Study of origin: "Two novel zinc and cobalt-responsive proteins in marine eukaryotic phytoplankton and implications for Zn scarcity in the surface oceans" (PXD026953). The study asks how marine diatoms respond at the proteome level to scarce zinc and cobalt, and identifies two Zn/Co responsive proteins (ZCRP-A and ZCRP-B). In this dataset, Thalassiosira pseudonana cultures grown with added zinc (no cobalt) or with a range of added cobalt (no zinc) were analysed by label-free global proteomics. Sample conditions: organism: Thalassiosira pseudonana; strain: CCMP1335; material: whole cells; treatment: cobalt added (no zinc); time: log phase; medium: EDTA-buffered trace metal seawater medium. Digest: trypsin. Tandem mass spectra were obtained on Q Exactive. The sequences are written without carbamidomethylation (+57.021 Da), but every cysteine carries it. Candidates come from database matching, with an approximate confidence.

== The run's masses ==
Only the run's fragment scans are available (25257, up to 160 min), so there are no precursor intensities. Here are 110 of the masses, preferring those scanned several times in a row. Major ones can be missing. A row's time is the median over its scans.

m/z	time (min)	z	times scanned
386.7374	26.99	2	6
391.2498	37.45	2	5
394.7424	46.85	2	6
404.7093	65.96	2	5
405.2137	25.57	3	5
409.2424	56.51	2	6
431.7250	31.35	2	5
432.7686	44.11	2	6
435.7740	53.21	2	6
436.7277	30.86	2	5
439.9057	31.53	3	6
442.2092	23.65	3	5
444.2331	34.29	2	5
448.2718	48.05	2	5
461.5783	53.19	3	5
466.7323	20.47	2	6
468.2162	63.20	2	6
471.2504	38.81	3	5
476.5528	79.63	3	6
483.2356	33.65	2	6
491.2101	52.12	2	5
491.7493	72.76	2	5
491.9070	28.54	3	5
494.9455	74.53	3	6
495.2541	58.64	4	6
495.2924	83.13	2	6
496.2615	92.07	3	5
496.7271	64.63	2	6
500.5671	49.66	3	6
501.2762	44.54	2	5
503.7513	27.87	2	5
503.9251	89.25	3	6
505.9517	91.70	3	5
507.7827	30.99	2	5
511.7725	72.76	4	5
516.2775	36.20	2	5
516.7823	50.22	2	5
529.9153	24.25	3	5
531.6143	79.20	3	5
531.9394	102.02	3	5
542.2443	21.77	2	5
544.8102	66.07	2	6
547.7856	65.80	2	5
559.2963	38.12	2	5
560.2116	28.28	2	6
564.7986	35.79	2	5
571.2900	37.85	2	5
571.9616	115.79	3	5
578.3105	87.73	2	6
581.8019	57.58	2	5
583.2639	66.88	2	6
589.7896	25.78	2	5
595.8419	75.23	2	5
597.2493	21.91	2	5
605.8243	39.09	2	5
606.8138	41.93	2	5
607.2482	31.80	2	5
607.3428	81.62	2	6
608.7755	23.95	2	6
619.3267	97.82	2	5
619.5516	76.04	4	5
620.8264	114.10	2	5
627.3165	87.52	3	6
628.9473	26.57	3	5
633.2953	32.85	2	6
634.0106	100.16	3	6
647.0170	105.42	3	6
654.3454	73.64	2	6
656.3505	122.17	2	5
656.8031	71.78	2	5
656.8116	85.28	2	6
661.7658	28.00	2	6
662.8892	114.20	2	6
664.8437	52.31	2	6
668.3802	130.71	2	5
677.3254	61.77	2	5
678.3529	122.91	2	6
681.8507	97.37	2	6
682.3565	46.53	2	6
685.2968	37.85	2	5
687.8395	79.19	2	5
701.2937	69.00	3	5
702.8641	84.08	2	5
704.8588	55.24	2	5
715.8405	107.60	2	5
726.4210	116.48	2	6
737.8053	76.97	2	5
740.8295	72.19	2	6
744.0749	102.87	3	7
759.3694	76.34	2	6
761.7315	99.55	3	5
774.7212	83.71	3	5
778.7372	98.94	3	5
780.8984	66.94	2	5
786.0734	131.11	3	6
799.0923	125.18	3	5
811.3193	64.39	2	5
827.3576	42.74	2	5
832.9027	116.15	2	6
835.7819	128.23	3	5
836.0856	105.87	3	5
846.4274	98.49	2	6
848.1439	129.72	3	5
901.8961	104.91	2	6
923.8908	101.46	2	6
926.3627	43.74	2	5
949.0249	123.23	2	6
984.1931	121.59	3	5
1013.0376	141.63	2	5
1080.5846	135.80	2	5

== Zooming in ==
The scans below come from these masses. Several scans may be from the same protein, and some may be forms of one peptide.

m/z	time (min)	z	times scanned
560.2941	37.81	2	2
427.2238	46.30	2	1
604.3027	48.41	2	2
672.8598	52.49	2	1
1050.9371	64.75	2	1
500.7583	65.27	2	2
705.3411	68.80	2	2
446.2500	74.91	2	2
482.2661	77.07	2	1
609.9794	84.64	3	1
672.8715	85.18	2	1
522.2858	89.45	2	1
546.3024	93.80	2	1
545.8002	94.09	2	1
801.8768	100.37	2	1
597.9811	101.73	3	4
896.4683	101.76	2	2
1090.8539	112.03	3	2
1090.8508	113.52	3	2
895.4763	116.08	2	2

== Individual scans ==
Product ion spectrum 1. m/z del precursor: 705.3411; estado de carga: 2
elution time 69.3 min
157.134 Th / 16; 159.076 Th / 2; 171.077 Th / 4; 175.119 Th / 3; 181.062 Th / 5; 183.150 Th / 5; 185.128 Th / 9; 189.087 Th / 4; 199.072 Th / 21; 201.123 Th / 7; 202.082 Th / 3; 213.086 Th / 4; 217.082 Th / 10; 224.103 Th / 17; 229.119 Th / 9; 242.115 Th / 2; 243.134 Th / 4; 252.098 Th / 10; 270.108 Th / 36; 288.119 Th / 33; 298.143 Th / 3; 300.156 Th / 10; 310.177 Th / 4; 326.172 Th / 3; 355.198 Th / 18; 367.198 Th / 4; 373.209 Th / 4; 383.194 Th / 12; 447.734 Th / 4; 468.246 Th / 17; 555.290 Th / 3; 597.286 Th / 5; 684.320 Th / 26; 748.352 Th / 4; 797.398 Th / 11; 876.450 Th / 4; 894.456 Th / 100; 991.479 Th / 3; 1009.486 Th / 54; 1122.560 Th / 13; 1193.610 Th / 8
Call: ESAIDPLSETGYK [99%]
Interpreted peaks: 310.18 = y2 | 367.20 = y3 | 468.25 = y4 | 597.29 = y5 | 684.32 = y6 | 797.40 = y7 | 894.46 = y8 | 447.73 = y8++ | 1009.49 = y9 | 1122.56 = y10 | 1193.61 = y11 | 217.08 = b2 | 288.12 = b3 | 876.45 = y8-H2O | 991.48 = y9-H2O | 199.07 = b2-H2O | 270.11 = b3-H2O | 383.19 = b4-H2O | 189.09 = a2 | 157.13 = int(AI-CO) | 159.08 = int(SA) | 185.13 = int(AI) | 201.12 = int(LS) | 213.09 = int(DP) | 229.12 = int(ID) | 300.16 = int(AID) | 326.17 = int(IDP)

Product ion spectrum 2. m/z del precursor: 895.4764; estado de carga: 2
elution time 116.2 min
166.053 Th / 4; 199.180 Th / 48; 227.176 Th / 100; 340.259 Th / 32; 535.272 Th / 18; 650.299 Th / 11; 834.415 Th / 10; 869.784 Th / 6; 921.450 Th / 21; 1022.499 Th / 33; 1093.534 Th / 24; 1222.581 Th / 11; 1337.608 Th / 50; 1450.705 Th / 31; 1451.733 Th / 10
Call: LLLLDEATSALDTASEK [99%]
Interpreted peaks: 535.27 = y5 | 650.30 = y6 | 834.42 = y8 | 921.45 = y9 | 1022.50 = y10 | 1093.53 = y11 | 1222.58 = y12 | 1337.61 = y13 | 227.18 = b2 | 340.26 = b3 | 199.18 = a2

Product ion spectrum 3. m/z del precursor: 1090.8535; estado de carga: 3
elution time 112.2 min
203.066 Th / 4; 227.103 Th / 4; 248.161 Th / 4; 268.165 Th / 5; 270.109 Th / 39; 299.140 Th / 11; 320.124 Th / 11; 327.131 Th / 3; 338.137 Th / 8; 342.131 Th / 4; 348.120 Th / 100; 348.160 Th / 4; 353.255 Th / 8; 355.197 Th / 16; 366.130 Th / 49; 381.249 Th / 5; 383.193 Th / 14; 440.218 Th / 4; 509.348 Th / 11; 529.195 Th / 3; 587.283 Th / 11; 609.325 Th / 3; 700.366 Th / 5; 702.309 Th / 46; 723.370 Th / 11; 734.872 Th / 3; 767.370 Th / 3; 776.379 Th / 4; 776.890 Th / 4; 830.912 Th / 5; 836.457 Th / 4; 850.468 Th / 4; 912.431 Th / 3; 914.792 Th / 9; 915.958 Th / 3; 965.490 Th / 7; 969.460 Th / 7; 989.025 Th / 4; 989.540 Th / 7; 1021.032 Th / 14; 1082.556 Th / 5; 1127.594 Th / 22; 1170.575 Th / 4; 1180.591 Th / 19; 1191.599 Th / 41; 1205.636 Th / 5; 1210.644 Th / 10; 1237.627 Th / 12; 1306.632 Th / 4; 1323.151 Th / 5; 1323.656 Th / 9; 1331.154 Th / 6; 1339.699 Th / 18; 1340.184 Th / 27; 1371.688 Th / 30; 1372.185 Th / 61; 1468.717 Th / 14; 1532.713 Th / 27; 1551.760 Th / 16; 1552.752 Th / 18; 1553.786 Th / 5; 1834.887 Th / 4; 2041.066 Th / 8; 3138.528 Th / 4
Call: DSYYPGDIGFDPLGLKPEDPEELNTM(+15.99)ITK [99%]
Interpreted peaks: 248.16 = y2 | 609.33 = y5 | 723.37 = y6 | 836.46 = y7 | 965.49 = y8 | 1191.60 = y10 | 1306.63 = y11 | 1532.71 = y13 | 830.91 = y14++ | 915.96 = y16++ | 2041.07 = y18 | 1021.03 = y18++ | 1180.59 = y21++ | 1323.15 = y24++ | 1371.69 = y25++ | 203.07 = b2 | 366.13 = b3 | 529.20 = b4 | 1127.59 = y10-CH4SO | 587.28 = y10-H2O++ | 1468.72 = y13-CH4SO | 3138.53 = y28-NH3 | 348.12 = b3-H2O | 338.14 = a3 | 227.10 = int(PE) | 268.17 = int(PLG) | 270.11 = int(PGD) | 320.12 = int(GFD) | 342.13 = int(PED) | 355.20 = int(KPE) | 381.25 = int(PLGL) | 383.19 = int(PGDI) | 440.22 = int(PGDIG) | 509.35 = int(PLGLK) | 1323.66 = y24++ isotope | 1372.19 = y25++ isotope

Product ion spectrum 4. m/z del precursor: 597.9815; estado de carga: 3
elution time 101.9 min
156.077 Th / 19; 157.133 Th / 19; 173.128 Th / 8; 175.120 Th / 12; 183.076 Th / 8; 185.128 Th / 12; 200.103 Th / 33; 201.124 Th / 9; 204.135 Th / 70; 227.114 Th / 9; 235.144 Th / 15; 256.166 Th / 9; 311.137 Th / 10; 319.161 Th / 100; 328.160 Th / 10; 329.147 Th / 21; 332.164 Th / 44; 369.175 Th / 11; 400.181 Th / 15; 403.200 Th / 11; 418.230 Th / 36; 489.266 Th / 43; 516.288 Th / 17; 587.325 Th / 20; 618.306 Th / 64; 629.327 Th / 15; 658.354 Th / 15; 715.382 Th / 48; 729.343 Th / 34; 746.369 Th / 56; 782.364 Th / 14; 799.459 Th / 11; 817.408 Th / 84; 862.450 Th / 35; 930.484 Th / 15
Call: LAM(+15.99)LAAAGFLAQEAVDGK [99%]
Interpreted peaks: 204.14 = y2 | 319.16 = y3 | 418.23 = y4 | 489.27 = y5 | 618.31 = y6 | 746.37 = y7 | 817.41 = y8 | 930.48 = y9 | 185.13 = b2 | 332.16 = b3 | 516.29 = b5 | 587.33 = b6 | 658.35 = b7 | 715.38 = b8 | 862.45 = b9 | 729.34 = y7-NH3 | 157.13 = a2 | 200.10 = int(AQ) | 256.17 = int(LAA) | 311.14 = int(AQE-H2O) | 329.15 = int(AQE) | 400.18 = int(AQEA) | 403.20 = int(AM(+15.99)LA)

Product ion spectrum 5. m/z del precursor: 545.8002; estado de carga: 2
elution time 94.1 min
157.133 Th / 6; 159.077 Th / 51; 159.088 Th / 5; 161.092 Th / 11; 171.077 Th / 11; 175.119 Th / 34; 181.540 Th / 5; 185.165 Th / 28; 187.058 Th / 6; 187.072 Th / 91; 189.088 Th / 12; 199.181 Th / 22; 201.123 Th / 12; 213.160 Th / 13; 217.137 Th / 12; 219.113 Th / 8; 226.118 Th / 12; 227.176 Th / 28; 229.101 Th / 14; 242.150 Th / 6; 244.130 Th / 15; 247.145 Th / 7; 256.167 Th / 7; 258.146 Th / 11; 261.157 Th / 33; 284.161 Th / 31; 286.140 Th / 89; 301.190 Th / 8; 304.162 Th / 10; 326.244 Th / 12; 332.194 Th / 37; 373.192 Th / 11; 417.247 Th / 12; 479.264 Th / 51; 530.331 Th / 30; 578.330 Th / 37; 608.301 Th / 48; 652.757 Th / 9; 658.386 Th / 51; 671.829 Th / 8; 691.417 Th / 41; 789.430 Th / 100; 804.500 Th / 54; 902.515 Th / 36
Call: STIMQLIER [99%]
Interpreted peaks: 175.12 = y1 | 304.16 = y2 | 417.25 = y3 | 530.33 = y4 | 658.39 = y5 | 789.43 = y6 | 902.52 = y7 | 189.09 = b2 | 171.08 = b2-H2O | 284.16 = b3-H2O | 161.09 = a2 | 373.19 = int(IMQ)
Another precursor seems to contribute: DAVLLVFANK, 2+, precursor 545.32. Ions: 187.07 = b2 | 261.16 = y2 | 286.14 = b3 | 332.19 = y3 | 479.26 = y4 | 578.33 = y5 | 691.42 = y6 | 804.50 = y7

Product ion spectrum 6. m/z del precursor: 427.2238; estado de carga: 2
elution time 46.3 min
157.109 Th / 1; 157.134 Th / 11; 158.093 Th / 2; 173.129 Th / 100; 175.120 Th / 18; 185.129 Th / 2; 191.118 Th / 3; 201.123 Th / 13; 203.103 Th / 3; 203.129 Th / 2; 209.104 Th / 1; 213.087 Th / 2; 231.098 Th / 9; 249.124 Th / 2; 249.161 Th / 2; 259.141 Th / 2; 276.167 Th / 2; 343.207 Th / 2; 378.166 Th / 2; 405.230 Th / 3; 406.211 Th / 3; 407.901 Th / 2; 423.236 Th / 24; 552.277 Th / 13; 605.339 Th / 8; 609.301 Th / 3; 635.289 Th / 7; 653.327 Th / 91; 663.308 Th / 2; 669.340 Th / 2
Call: SITEFTR [90%]
Interpreted peaks: 175.12 = y1 | 276.17 = y2 | 423.24 = y3 | 552.28 = y4 | 653.33 = y5 | 201.12 = b2 | 157.11 = y1-H2O | 158.09 = y1-NH3 | 259.14 = y2-NH3 | 405.23 = y3-H2O | 406.21 = y3-NH3 | 173.13 = a2 | 203.10 = int(TE-CO) | 213.09 = int(TE-H2O) | 231.10 = int(TE) | 249.12 = int(FT) | 378.17 = int(TEF)

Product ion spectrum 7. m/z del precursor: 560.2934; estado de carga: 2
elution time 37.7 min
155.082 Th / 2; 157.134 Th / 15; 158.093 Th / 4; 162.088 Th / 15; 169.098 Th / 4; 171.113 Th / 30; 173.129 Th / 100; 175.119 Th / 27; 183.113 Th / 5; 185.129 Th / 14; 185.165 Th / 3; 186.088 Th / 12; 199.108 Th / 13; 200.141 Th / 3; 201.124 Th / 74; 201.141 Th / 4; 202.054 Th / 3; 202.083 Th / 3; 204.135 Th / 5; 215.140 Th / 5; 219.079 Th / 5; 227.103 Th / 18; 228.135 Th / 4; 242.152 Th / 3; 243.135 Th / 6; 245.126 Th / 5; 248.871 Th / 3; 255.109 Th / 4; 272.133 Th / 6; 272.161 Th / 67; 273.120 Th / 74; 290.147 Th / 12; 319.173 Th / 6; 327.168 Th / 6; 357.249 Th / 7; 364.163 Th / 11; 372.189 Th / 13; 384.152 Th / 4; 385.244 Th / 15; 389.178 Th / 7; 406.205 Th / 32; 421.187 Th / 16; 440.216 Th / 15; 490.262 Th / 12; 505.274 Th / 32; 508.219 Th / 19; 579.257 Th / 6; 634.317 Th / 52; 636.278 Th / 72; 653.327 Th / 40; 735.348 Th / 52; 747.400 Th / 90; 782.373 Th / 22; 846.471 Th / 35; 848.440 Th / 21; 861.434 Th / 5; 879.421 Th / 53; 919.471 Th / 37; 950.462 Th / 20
Call: TVAIVGASGCGK [99%]
Interpreted peaks: 204.14 = y2 | 364.16 = y3 | 421.19 = y4 | 508.22 = y5 | 579.26 = y6 | 636.28 = y7 | 735.35 = y8 | 919.47 = y10 | 201.12 = b2 | 272.16 = b3 | 385.24 = b4 | 183.11 = b2-H2O | 173.13 = a2 | 357.25 = a4 | 157.13 = int(AI-CO) | 171.11 = int(VA) | 185.13 = int(AI) | 228.14 = int(VGA) | 273.12 = int(GASG)

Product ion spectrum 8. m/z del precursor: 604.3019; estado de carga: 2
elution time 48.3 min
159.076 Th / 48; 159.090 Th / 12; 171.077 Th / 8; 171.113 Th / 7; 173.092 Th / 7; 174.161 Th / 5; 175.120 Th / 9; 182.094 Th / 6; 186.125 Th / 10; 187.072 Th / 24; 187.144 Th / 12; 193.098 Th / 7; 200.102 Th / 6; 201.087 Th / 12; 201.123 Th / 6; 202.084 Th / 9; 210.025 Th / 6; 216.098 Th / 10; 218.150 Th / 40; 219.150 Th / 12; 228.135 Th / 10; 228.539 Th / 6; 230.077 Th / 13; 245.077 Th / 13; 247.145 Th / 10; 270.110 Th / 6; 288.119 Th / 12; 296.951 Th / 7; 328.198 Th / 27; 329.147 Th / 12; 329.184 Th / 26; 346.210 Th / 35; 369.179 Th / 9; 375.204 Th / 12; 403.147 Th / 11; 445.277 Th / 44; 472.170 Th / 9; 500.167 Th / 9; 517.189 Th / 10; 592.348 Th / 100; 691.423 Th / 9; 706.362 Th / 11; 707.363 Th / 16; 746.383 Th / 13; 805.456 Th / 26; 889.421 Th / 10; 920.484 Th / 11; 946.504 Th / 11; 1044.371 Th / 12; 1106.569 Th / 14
Call: TGEDNVFVQAK [99%]
Interpreted peaks: 218.15 = y2 | 346.21 = y3 | 445.28 = y4 | 592.35 = y5 | 805.46 = y7 | 920.48 = y8 | 159.08 = b2 | 288.12 = b3 | 403.15 = b4 | 517.19 = b5 | 201.12 = y2-NH3 | 328.20 = y3-H2O | 329.18 = y3-NH3 | 270.11 = b3-H2O | 500.17 = b5-NH3 | 187.07 = int(GE) | 200.10 = int(QA) | 202.08 = int(DN-CO) | 219.15 = int(VF-CO) | 228.14 = int(VQ) | 230.08 = int(DN) | 245.08 = int(ED) | 247.15 = int(VF) | 329.15 = int(DNV) | 375.20 = int(FVQ)

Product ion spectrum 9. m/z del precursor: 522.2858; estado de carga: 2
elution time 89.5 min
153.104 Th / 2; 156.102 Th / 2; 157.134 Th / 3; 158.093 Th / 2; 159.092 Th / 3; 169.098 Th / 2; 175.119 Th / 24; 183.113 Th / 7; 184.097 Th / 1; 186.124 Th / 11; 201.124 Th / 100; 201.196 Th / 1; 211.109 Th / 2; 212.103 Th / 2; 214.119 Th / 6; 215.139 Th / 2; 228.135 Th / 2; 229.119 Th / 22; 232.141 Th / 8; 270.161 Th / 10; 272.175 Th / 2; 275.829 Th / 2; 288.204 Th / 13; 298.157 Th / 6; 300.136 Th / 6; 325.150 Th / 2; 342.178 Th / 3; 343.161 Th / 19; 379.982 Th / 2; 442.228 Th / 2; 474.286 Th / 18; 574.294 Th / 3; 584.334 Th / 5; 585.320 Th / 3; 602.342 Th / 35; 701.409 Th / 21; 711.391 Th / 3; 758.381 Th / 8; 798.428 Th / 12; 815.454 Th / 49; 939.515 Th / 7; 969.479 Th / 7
Call: DLNVQWLR [99%]
Interpreted peaks: 175.12 = y1 | 288.20 = y2 | 474.29 = y3 | 602.34 = y4 | 701.41 = y5 | 815.45 = y6 | 229.12 = b2 | 343.16 = b3 | 442.23 = b4 | 158.09 = y1-NH3 | 584.33 = y4-H2O | 585.32 = y4-NH3 | 798.43 = y6-NH3 | 211.11 = b2-H2O | 325.15 = b3-H2O | 201.12 = a2 | 186.12 = int(NV-CO) | 214.12 = int(NV) | 228.14 = int(LN) | 342.18 = int(NVQ) | 159.09 = imm W

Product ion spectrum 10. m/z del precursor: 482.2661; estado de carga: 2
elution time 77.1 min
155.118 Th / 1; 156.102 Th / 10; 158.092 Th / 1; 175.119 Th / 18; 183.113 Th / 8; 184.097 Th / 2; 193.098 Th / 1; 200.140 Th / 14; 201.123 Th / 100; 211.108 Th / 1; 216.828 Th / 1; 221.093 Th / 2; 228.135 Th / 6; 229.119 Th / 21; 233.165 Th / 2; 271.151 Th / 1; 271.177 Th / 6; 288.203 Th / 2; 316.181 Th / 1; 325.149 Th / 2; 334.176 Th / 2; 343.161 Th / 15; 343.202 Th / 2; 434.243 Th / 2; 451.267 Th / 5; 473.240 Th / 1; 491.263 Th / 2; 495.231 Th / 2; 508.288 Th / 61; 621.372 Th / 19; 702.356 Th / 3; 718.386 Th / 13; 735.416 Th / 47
Call: DINIGYLR [99%]
Interpreted peaks: 175.12 = y1 | 288.20 = y2 | 451.27 = y3 | 508.29 = y4 | 621.37 = y5 | 735.42 = y6 | 229.12 = b2 | 343.16 = b3 | 158.09 = y1-NH3 | 271.18 = y2-NH3 | 434.24 = y3-NH3 | 491.26 = y4-NH3 | 718.39 = y6-NH3 | 211.11 = b2-H2O | 325.15 = b3-H2O | 201.12 = a2 | 193.10 = int(GY-CO) | 200.14 = int(IN-CO) | 221.09 = int(GY) | 228.14 = int(IN) | 334.18 = int(IGY)

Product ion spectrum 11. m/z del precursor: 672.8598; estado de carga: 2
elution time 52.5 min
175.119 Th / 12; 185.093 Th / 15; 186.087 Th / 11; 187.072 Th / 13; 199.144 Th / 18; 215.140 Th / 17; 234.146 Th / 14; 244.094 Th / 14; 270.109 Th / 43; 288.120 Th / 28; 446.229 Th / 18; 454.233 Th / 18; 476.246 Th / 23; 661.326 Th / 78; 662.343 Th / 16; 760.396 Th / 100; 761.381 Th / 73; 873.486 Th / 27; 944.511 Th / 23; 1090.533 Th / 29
Call: GETLAIVGQSGQGK [99%]
Interpreted peaks: 476.25 = y5 | 661.33 = y7 | 760.40 = y8 | 873.49 = y9 | 944.51 = y10 | 187.07 = b2 | 288.12 = b3 | 270.11 = b3-H2O | 454.23 = b5-H2O | 186.09 = int(GQ) | 215.14 = int(TL)

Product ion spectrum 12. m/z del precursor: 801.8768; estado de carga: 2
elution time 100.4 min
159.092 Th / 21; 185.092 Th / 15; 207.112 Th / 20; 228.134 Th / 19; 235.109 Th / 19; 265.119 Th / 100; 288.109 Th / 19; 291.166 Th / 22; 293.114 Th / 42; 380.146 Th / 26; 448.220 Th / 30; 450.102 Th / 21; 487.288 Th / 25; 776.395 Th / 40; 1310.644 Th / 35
Call: YESFGEITQVWDK via the M+1 peak [85%]
Interpreted peaks: 448.22 = y3 | 776.40 = y6 | 293.11 = b2 | 380.15 = b3 | 265.12 = a2 | 207.11 = int(SF-CO) | 228.13 = int(QV) | 235.11 = int(SF) | 159.09 = imm W

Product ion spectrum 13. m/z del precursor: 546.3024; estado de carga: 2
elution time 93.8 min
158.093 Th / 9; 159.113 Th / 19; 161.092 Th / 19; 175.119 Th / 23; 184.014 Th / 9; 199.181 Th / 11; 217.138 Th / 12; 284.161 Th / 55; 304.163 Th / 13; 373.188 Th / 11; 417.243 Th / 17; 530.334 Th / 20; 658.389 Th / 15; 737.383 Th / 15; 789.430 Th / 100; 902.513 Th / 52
Call: STIMQLIER via the M+1 peak [99%]
Interpreted peaks: 175.12 = y1 | 304.16 = y2 | 417.24 = y3 | 530.33 = y4 | 658.39 = y5 | 789.43 = y6 | 902.51 = y7 | 158.09 = y1-NH3 | 284.16 = b3-H2O | 161.09 = a2 | 373.19 = int(IMQ)

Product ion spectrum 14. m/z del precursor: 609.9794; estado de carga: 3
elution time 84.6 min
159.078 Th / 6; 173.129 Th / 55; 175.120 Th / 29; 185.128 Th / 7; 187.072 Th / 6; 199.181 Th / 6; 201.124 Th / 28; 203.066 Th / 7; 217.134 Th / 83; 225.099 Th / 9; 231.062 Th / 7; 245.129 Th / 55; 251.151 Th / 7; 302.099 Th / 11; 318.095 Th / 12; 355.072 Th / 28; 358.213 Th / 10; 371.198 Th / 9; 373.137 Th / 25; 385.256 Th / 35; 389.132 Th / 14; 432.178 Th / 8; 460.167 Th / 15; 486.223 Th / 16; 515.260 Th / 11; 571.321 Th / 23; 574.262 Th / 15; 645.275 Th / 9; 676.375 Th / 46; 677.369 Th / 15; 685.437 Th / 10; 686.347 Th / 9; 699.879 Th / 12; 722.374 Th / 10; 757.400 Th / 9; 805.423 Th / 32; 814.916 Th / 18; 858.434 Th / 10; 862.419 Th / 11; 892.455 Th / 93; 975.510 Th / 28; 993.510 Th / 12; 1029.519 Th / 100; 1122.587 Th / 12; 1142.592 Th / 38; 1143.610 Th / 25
Call: LSDDAALIHSFSGEPIR [99%]
Interpreted peaks: 175.12 = y1 | 385.26 = y3 | 571.32 = y5 | 805.42 = y7 | 892.46 = y8 | 1029.52 = y9 | 515.26 = y9++ | 1142.59 = y10 | 201.12 = b2 | 173.13 = a2 | 159.08 = int(DA-CO) | 185.13 = int(AL) | 187.07 = int(DA) | 203.07 = int(SD) | 225.10 = int(HS) | 231.06 = int(DD) | 251.15 = int(IH) | 302.10 = int(DDA) | 318.10 = int(SDD) | 373.14 = int(DDAA) | 389.13 = int(SDDA)

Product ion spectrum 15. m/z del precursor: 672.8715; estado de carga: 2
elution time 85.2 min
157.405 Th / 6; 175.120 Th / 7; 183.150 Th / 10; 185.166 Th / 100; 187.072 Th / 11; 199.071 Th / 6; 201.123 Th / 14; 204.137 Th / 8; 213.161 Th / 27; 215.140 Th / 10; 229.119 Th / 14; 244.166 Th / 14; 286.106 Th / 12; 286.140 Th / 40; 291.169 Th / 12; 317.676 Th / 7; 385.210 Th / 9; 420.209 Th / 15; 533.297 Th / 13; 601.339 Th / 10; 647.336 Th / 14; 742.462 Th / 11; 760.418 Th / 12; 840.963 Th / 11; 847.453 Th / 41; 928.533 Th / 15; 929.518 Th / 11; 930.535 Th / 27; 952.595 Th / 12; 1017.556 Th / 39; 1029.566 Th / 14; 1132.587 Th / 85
Call: VLDGLSLNIESGK [99%]
Interpreted peaks: 204.14 = y2 | 291.17 = y3 | 420.21 = y4 | 533.30 = y5 | 647.34 = y6 | 760.42 = y7 | 847.45 = y8 | 1017.56 = y10 | 1132.59 = y11 | 213.16 = b2 | 385.21 = b4 | 185.17 = a2 | 201.12 = int(LS) | 229.12 = int(LD) | 286.14 = int(LDG)

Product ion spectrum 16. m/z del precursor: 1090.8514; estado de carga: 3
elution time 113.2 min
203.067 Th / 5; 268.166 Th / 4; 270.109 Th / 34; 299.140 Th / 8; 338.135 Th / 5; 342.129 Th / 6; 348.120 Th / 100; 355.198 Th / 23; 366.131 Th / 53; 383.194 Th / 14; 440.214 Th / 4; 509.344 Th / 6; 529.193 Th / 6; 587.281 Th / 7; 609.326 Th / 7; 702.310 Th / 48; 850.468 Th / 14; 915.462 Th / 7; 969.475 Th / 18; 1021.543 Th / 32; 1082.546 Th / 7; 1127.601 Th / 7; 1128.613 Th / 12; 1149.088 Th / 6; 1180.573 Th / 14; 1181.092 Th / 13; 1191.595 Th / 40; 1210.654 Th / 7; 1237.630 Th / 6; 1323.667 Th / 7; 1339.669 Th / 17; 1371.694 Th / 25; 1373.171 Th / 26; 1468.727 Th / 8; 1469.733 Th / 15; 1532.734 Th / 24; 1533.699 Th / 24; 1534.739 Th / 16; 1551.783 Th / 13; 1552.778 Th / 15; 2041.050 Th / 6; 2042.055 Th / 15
The same precursor as scan 3. Recurring here: scan 3's b3, b4, y5, y10, y13, y18, y21++ and y25++.
Call: DSYYPGDIGFDPLGLKPEDPEELNTM(+15.99)ITK [90%]
Interpreted peaks: 609.33 = y5 | 1191.60 = y10 | 1532.73 = y13 | 2041.05 = y18 | 1180.57 = y21++ | 1371.69 = y25++ | 1534.74 = y27++ | 203.07 = b2 | 366.13 = b3 | 529.19 = b4 | 1127.60 = y10-CH4SO | 1468.73 = y13-CH4SO | 348.12 = b3-H2O | 338.14 = a3 | 268.17 = int(PLG) | 270.11 = int(PGD) | 342.13 = int(PED) | 355.20 = int(KPE) | 383.19 = int(PGDI) | 440.21 = int(PGDIG) | 509.34 = int(PLGLK) | 587.28 = int(PGDIGF) | 2042.06 = y18 isotope

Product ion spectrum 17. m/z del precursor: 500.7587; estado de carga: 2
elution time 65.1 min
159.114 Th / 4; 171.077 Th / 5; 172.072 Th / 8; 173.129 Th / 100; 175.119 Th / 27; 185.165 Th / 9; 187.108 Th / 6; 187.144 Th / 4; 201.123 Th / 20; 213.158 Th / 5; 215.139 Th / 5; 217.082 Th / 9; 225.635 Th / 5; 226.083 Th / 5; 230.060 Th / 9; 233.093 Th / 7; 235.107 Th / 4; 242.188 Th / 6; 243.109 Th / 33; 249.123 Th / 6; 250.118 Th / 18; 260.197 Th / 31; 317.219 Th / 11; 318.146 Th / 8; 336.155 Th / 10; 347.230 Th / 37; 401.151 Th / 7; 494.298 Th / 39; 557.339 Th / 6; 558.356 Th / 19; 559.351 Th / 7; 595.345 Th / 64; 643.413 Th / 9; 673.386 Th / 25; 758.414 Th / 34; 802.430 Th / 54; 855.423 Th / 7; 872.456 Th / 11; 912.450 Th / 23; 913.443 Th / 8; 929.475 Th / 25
Call: AGNYTFSLK [99%]
Interpreted peaks: 260.20 = y2 | 347.23 = y3 | 494.30 = y4 | 595.35 = y5 | 758.41 = y6 | 872.46 = y7 | 929.48 = y8 | 243.11 = b3 | 242.19 = y2-H2O | 855.42 = y7-NH3 | 912.45 = y8-NH3 | 226.08 = b3-NH3 | 172.07 = int(GN) | 173.13 = int(SL-CO) | 201.12 = int(SL) | 235.11 = int(FS) | 249.12 = int(TF) | 318.15 = int(TFS-H2O) | 336.16 = int(TFS)

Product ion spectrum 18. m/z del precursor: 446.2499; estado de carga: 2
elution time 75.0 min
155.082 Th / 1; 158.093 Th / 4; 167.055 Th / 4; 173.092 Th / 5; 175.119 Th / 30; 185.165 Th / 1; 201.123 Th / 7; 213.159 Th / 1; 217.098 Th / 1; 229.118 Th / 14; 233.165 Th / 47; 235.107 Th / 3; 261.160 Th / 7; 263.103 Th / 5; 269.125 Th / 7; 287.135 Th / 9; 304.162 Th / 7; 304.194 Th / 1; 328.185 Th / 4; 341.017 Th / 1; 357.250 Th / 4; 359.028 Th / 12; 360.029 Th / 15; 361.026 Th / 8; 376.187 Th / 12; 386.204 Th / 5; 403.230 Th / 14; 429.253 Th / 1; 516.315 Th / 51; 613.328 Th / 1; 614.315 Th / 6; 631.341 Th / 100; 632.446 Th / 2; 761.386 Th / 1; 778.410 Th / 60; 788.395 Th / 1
Call: IFDLVER [99%]
Interpreted peaks: 175.12 = y1 | 304.16 = y2 | 403.23 = y3 | 516.32 = y4 | 631.34 = y5 | 778.41 = y6 | 261.16 = b2 | 376.19 = b3 | 158.09 = y1-NH3 | 287.14 = y2-NH3 | 386.20 = y3-NH3 | 613.33 = y5-H2O | 614.32 = y5-NH3 | 761.39 = y6-NH3 | 233.17 = a2 | 185.17 = int(LV-CO) | 201.12 = int(DL-CO) | 213.16 = int(LV) | 229.12 = int(DL) | 235.11 = int(FD-CO) | 263.10 = int(FD) | 328.19 = int(DLV)

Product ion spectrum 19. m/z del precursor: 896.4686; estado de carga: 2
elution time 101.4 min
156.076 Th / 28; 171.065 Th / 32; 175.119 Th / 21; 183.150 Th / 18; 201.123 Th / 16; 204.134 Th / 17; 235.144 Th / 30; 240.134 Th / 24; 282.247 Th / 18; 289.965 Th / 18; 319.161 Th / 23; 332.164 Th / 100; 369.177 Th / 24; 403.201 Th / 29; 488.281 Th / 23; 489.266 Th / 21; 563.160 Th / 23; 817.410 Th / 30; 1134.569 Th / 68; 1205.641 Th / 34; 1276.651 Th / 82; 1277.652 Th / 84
The same neutral mass as scan 4, in a different charge state. The peaks in common include that scan's b3, y2, y3, y5 and y8.
Call: LAM(+15.99)LAAAGFLAQEAVDGK [90%]
Interpreted peaks: 204.13 = y2 | 319.16 = y3 | 489.27 = y5 | 817.41 = y8 | 1134.57 = y11 | 1276.65 = y13 | 332.16 = b3 | 403.20 = int(AM(+15.99)LA) | 1277.65 = y13 isotope

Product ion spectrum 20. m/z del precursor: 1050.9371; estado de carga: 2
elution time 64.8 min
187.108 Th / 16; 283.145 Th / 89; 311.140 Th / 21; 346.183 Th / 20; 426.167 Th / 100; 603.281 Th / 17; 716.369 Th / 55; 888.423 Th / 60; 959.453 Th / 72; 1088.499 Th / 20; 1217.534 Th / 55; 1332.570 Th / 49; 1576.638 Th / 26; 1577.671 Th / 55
Call: FYDVDEDEEAGDIEQGNR [99%]
Interpreted peaks: 346.18 = y3 | 603.28 = y5 | 716.37 = y6 | 888.42 = y8 | 959.45 = y9 | 1088.50 = y10 | 1217.53 = y11 | 1332.57 = y12 | 1576.64 = y14 | 311.14 = b2 | 426.17 = b3 | 283.15 = a2

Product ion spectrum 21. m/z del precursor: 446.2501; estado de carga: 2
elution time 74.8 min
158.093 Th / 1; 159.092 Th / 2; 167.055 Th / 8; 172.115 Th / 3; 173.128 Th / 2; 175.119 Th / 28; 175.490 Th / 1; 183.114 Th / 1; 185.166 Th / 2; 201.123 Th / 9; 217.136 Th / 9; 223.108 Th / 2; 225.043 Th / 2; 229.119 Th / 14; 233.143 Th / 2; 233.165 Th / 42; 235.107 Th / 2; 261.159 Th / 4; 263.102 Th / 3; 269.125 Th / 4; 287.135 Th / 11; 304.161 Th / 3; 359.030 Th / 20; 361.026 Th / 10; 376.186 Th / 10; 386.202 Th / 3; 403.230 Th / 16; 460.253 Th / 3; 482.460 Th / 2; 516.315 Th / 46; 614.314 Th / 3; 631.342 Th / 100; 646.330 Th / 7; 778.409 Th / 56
The same precursor as scan 18 and at about the same time. Shared peaks include scan 18's b2, b3, y1, y2, y3, y4, y5 and y6.
Call: IFDLVER [99%]
Interpreted peaks: 175.12 = y1 | 304.16 = y2 | 403.23 = y3 | 516.32 = y4 | 631.34 = y5 | 778.41 = y6 | 261.16 = b2 | 376.19 = b3 | 158.09 = y1-NH3 | 287.14 = y2-NH3 | 386.20 = y3-NH3 | 614.31 = y5-NH3 | 233.17 = a2 | 201.12 = int(DL-CO) | 229.12 = int(DL) | 235.11 = int(FD-CO) | 263.10 = int(FD)

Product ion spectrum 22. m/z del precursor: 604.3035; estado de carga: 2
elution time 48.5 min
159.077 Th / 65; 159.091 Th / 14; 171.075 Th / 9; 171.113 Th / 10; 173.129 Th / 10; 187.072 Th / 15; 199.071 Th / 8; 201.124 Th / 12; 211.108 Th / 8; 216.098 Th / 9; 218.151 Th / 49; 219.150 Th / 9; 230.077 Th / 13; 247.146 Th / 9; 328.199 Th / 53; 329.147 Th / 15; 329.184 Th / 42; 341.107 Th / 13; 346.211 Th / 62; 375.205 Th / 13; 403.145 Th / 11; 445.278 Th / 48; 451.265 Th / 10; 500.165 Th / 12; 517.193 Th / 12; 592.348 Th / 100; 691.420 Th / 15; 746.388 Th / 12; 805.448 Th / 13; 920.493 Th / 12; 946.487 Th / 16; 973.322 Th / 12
The same precursor as scan 8 and at about the same time. Shared peaks include scan 8's b4, b5, y2, y3, y4, y5, y7 and y8.
Call: TGEDNVFVQAK [99%]
Interpreted peaks: 218.15 = y2 | 346.21 = y3 | 445.28 = y4 | 592.35 = y5 | 691.42 = y6 | 805.45 = y7 | 920.49 = y8 | 159.08 = b2 | 403.15 = b4 | 517.19 = b5 | 201.12 = y2-NH3 | 328.20 = y3-H2O | 329.18 = y3-NH3 | 500.17 = b5-NH3 | 187.07 = int(GE) | 219.15 = int(VF-CO) | 230.08 = int(DN) | 247.15 = int(VF) | 329.15 = int(DNV) | 375.21 = int(FVQ)

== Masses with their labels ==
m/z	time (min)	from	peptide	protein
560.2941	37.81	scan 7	TVAIVGASGCGK	ABC transporter (B8C1N1)
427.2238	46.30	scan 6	SITEFTR	rpl5
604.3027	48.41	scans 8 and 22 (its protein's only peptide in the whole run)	TGEDNVFVQAK	Plastid lipid-associated protein/fibrillin conserved domain-containing protein (B8CBK4) (rests on one peptide)
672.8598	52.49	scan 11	GETLAIVGQSGQGK	ABC transporter (B8C1N1)
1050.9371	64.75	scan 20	FYDVDEDEEAGDIEQGNR	ABC transporter (B8C1N1)
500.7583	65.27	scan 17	AGNYTFSLK	rpl5
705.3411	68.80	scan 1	ESAIDPLSETGYK	ABC transporter (B8C1N1)
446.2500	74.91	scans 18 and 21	IFDLVER	ABC transporter (B8C1N1)
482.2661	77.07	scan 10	DINIGYLR	ABC transporter (B8C1N1)
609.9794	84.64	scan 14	LSDDAALIHSFSGEPIR	ABC transporter (B8C1N1)
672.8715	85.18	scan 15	VLDGLSLNIESGK	ABC transporter (B8C1N1)
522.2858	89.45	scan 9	DLNVQWLR	ABC transporter (B8C1N1)
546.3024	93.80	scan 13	STIMQLIER via the M+1 peak	ABC transporter (B8C1N1)
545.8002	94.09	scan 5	STIMQLIER	ABC transporter (B8C1N1)
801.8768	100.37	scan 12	YESFGEITQVWDK via the M+1 peak	rpl5
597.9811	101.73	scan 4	LAM(+15.99)LAAAGFLAQEAVDGK	Lhcx2
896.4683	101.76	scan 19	LAM(+15.99)LAAAGFLAQEAVDGK	Lhcx2
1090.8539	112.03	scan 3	DSYYPGDIGFDPLGLKPEDPEELNTM(+15.99)ITK	Lhcx2
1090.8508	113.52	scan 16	DSYYPGDIGFDPLGLKPEDPEELNTM(+15.99)ITK	Lhcx2
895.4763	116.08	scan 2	LLLLDEATSALDTASEK	ABC transporter (B8C1N1)

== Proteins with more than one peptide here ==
- Scans 1, 2, 5, 7, 9, 10, 11, 13, 14, 15, 18, 20 and 21: 11 peptides of ABC transporter (THAPSDRAFT_22526, B8C1N1, Thalassiosira pseudonana). These scans cover residues 466-490, 500-517, 530-537, 783-805, 823-830, 914-930, 1181-1197 and 1374-1393 of its 1409 residues.
- Scans 3, 4, 16 and 19: 2 peptides of Fucoxanthin chlorophyll a/c protein, LI818 clade (Lhcx2, B8CGG2, Thalassiosira pseudonana). These scans cover residues 149-177 and 184-201 of its 209 residues.
- Scans 6, 12 and 17: 3 peptides of Large ribosomal subunit protein uL5c (rpl5, A0T0Y5, Thalassiosira pseudonana). These scans cover residues 71-77, 143-151 and 214-226 of its 238 residues.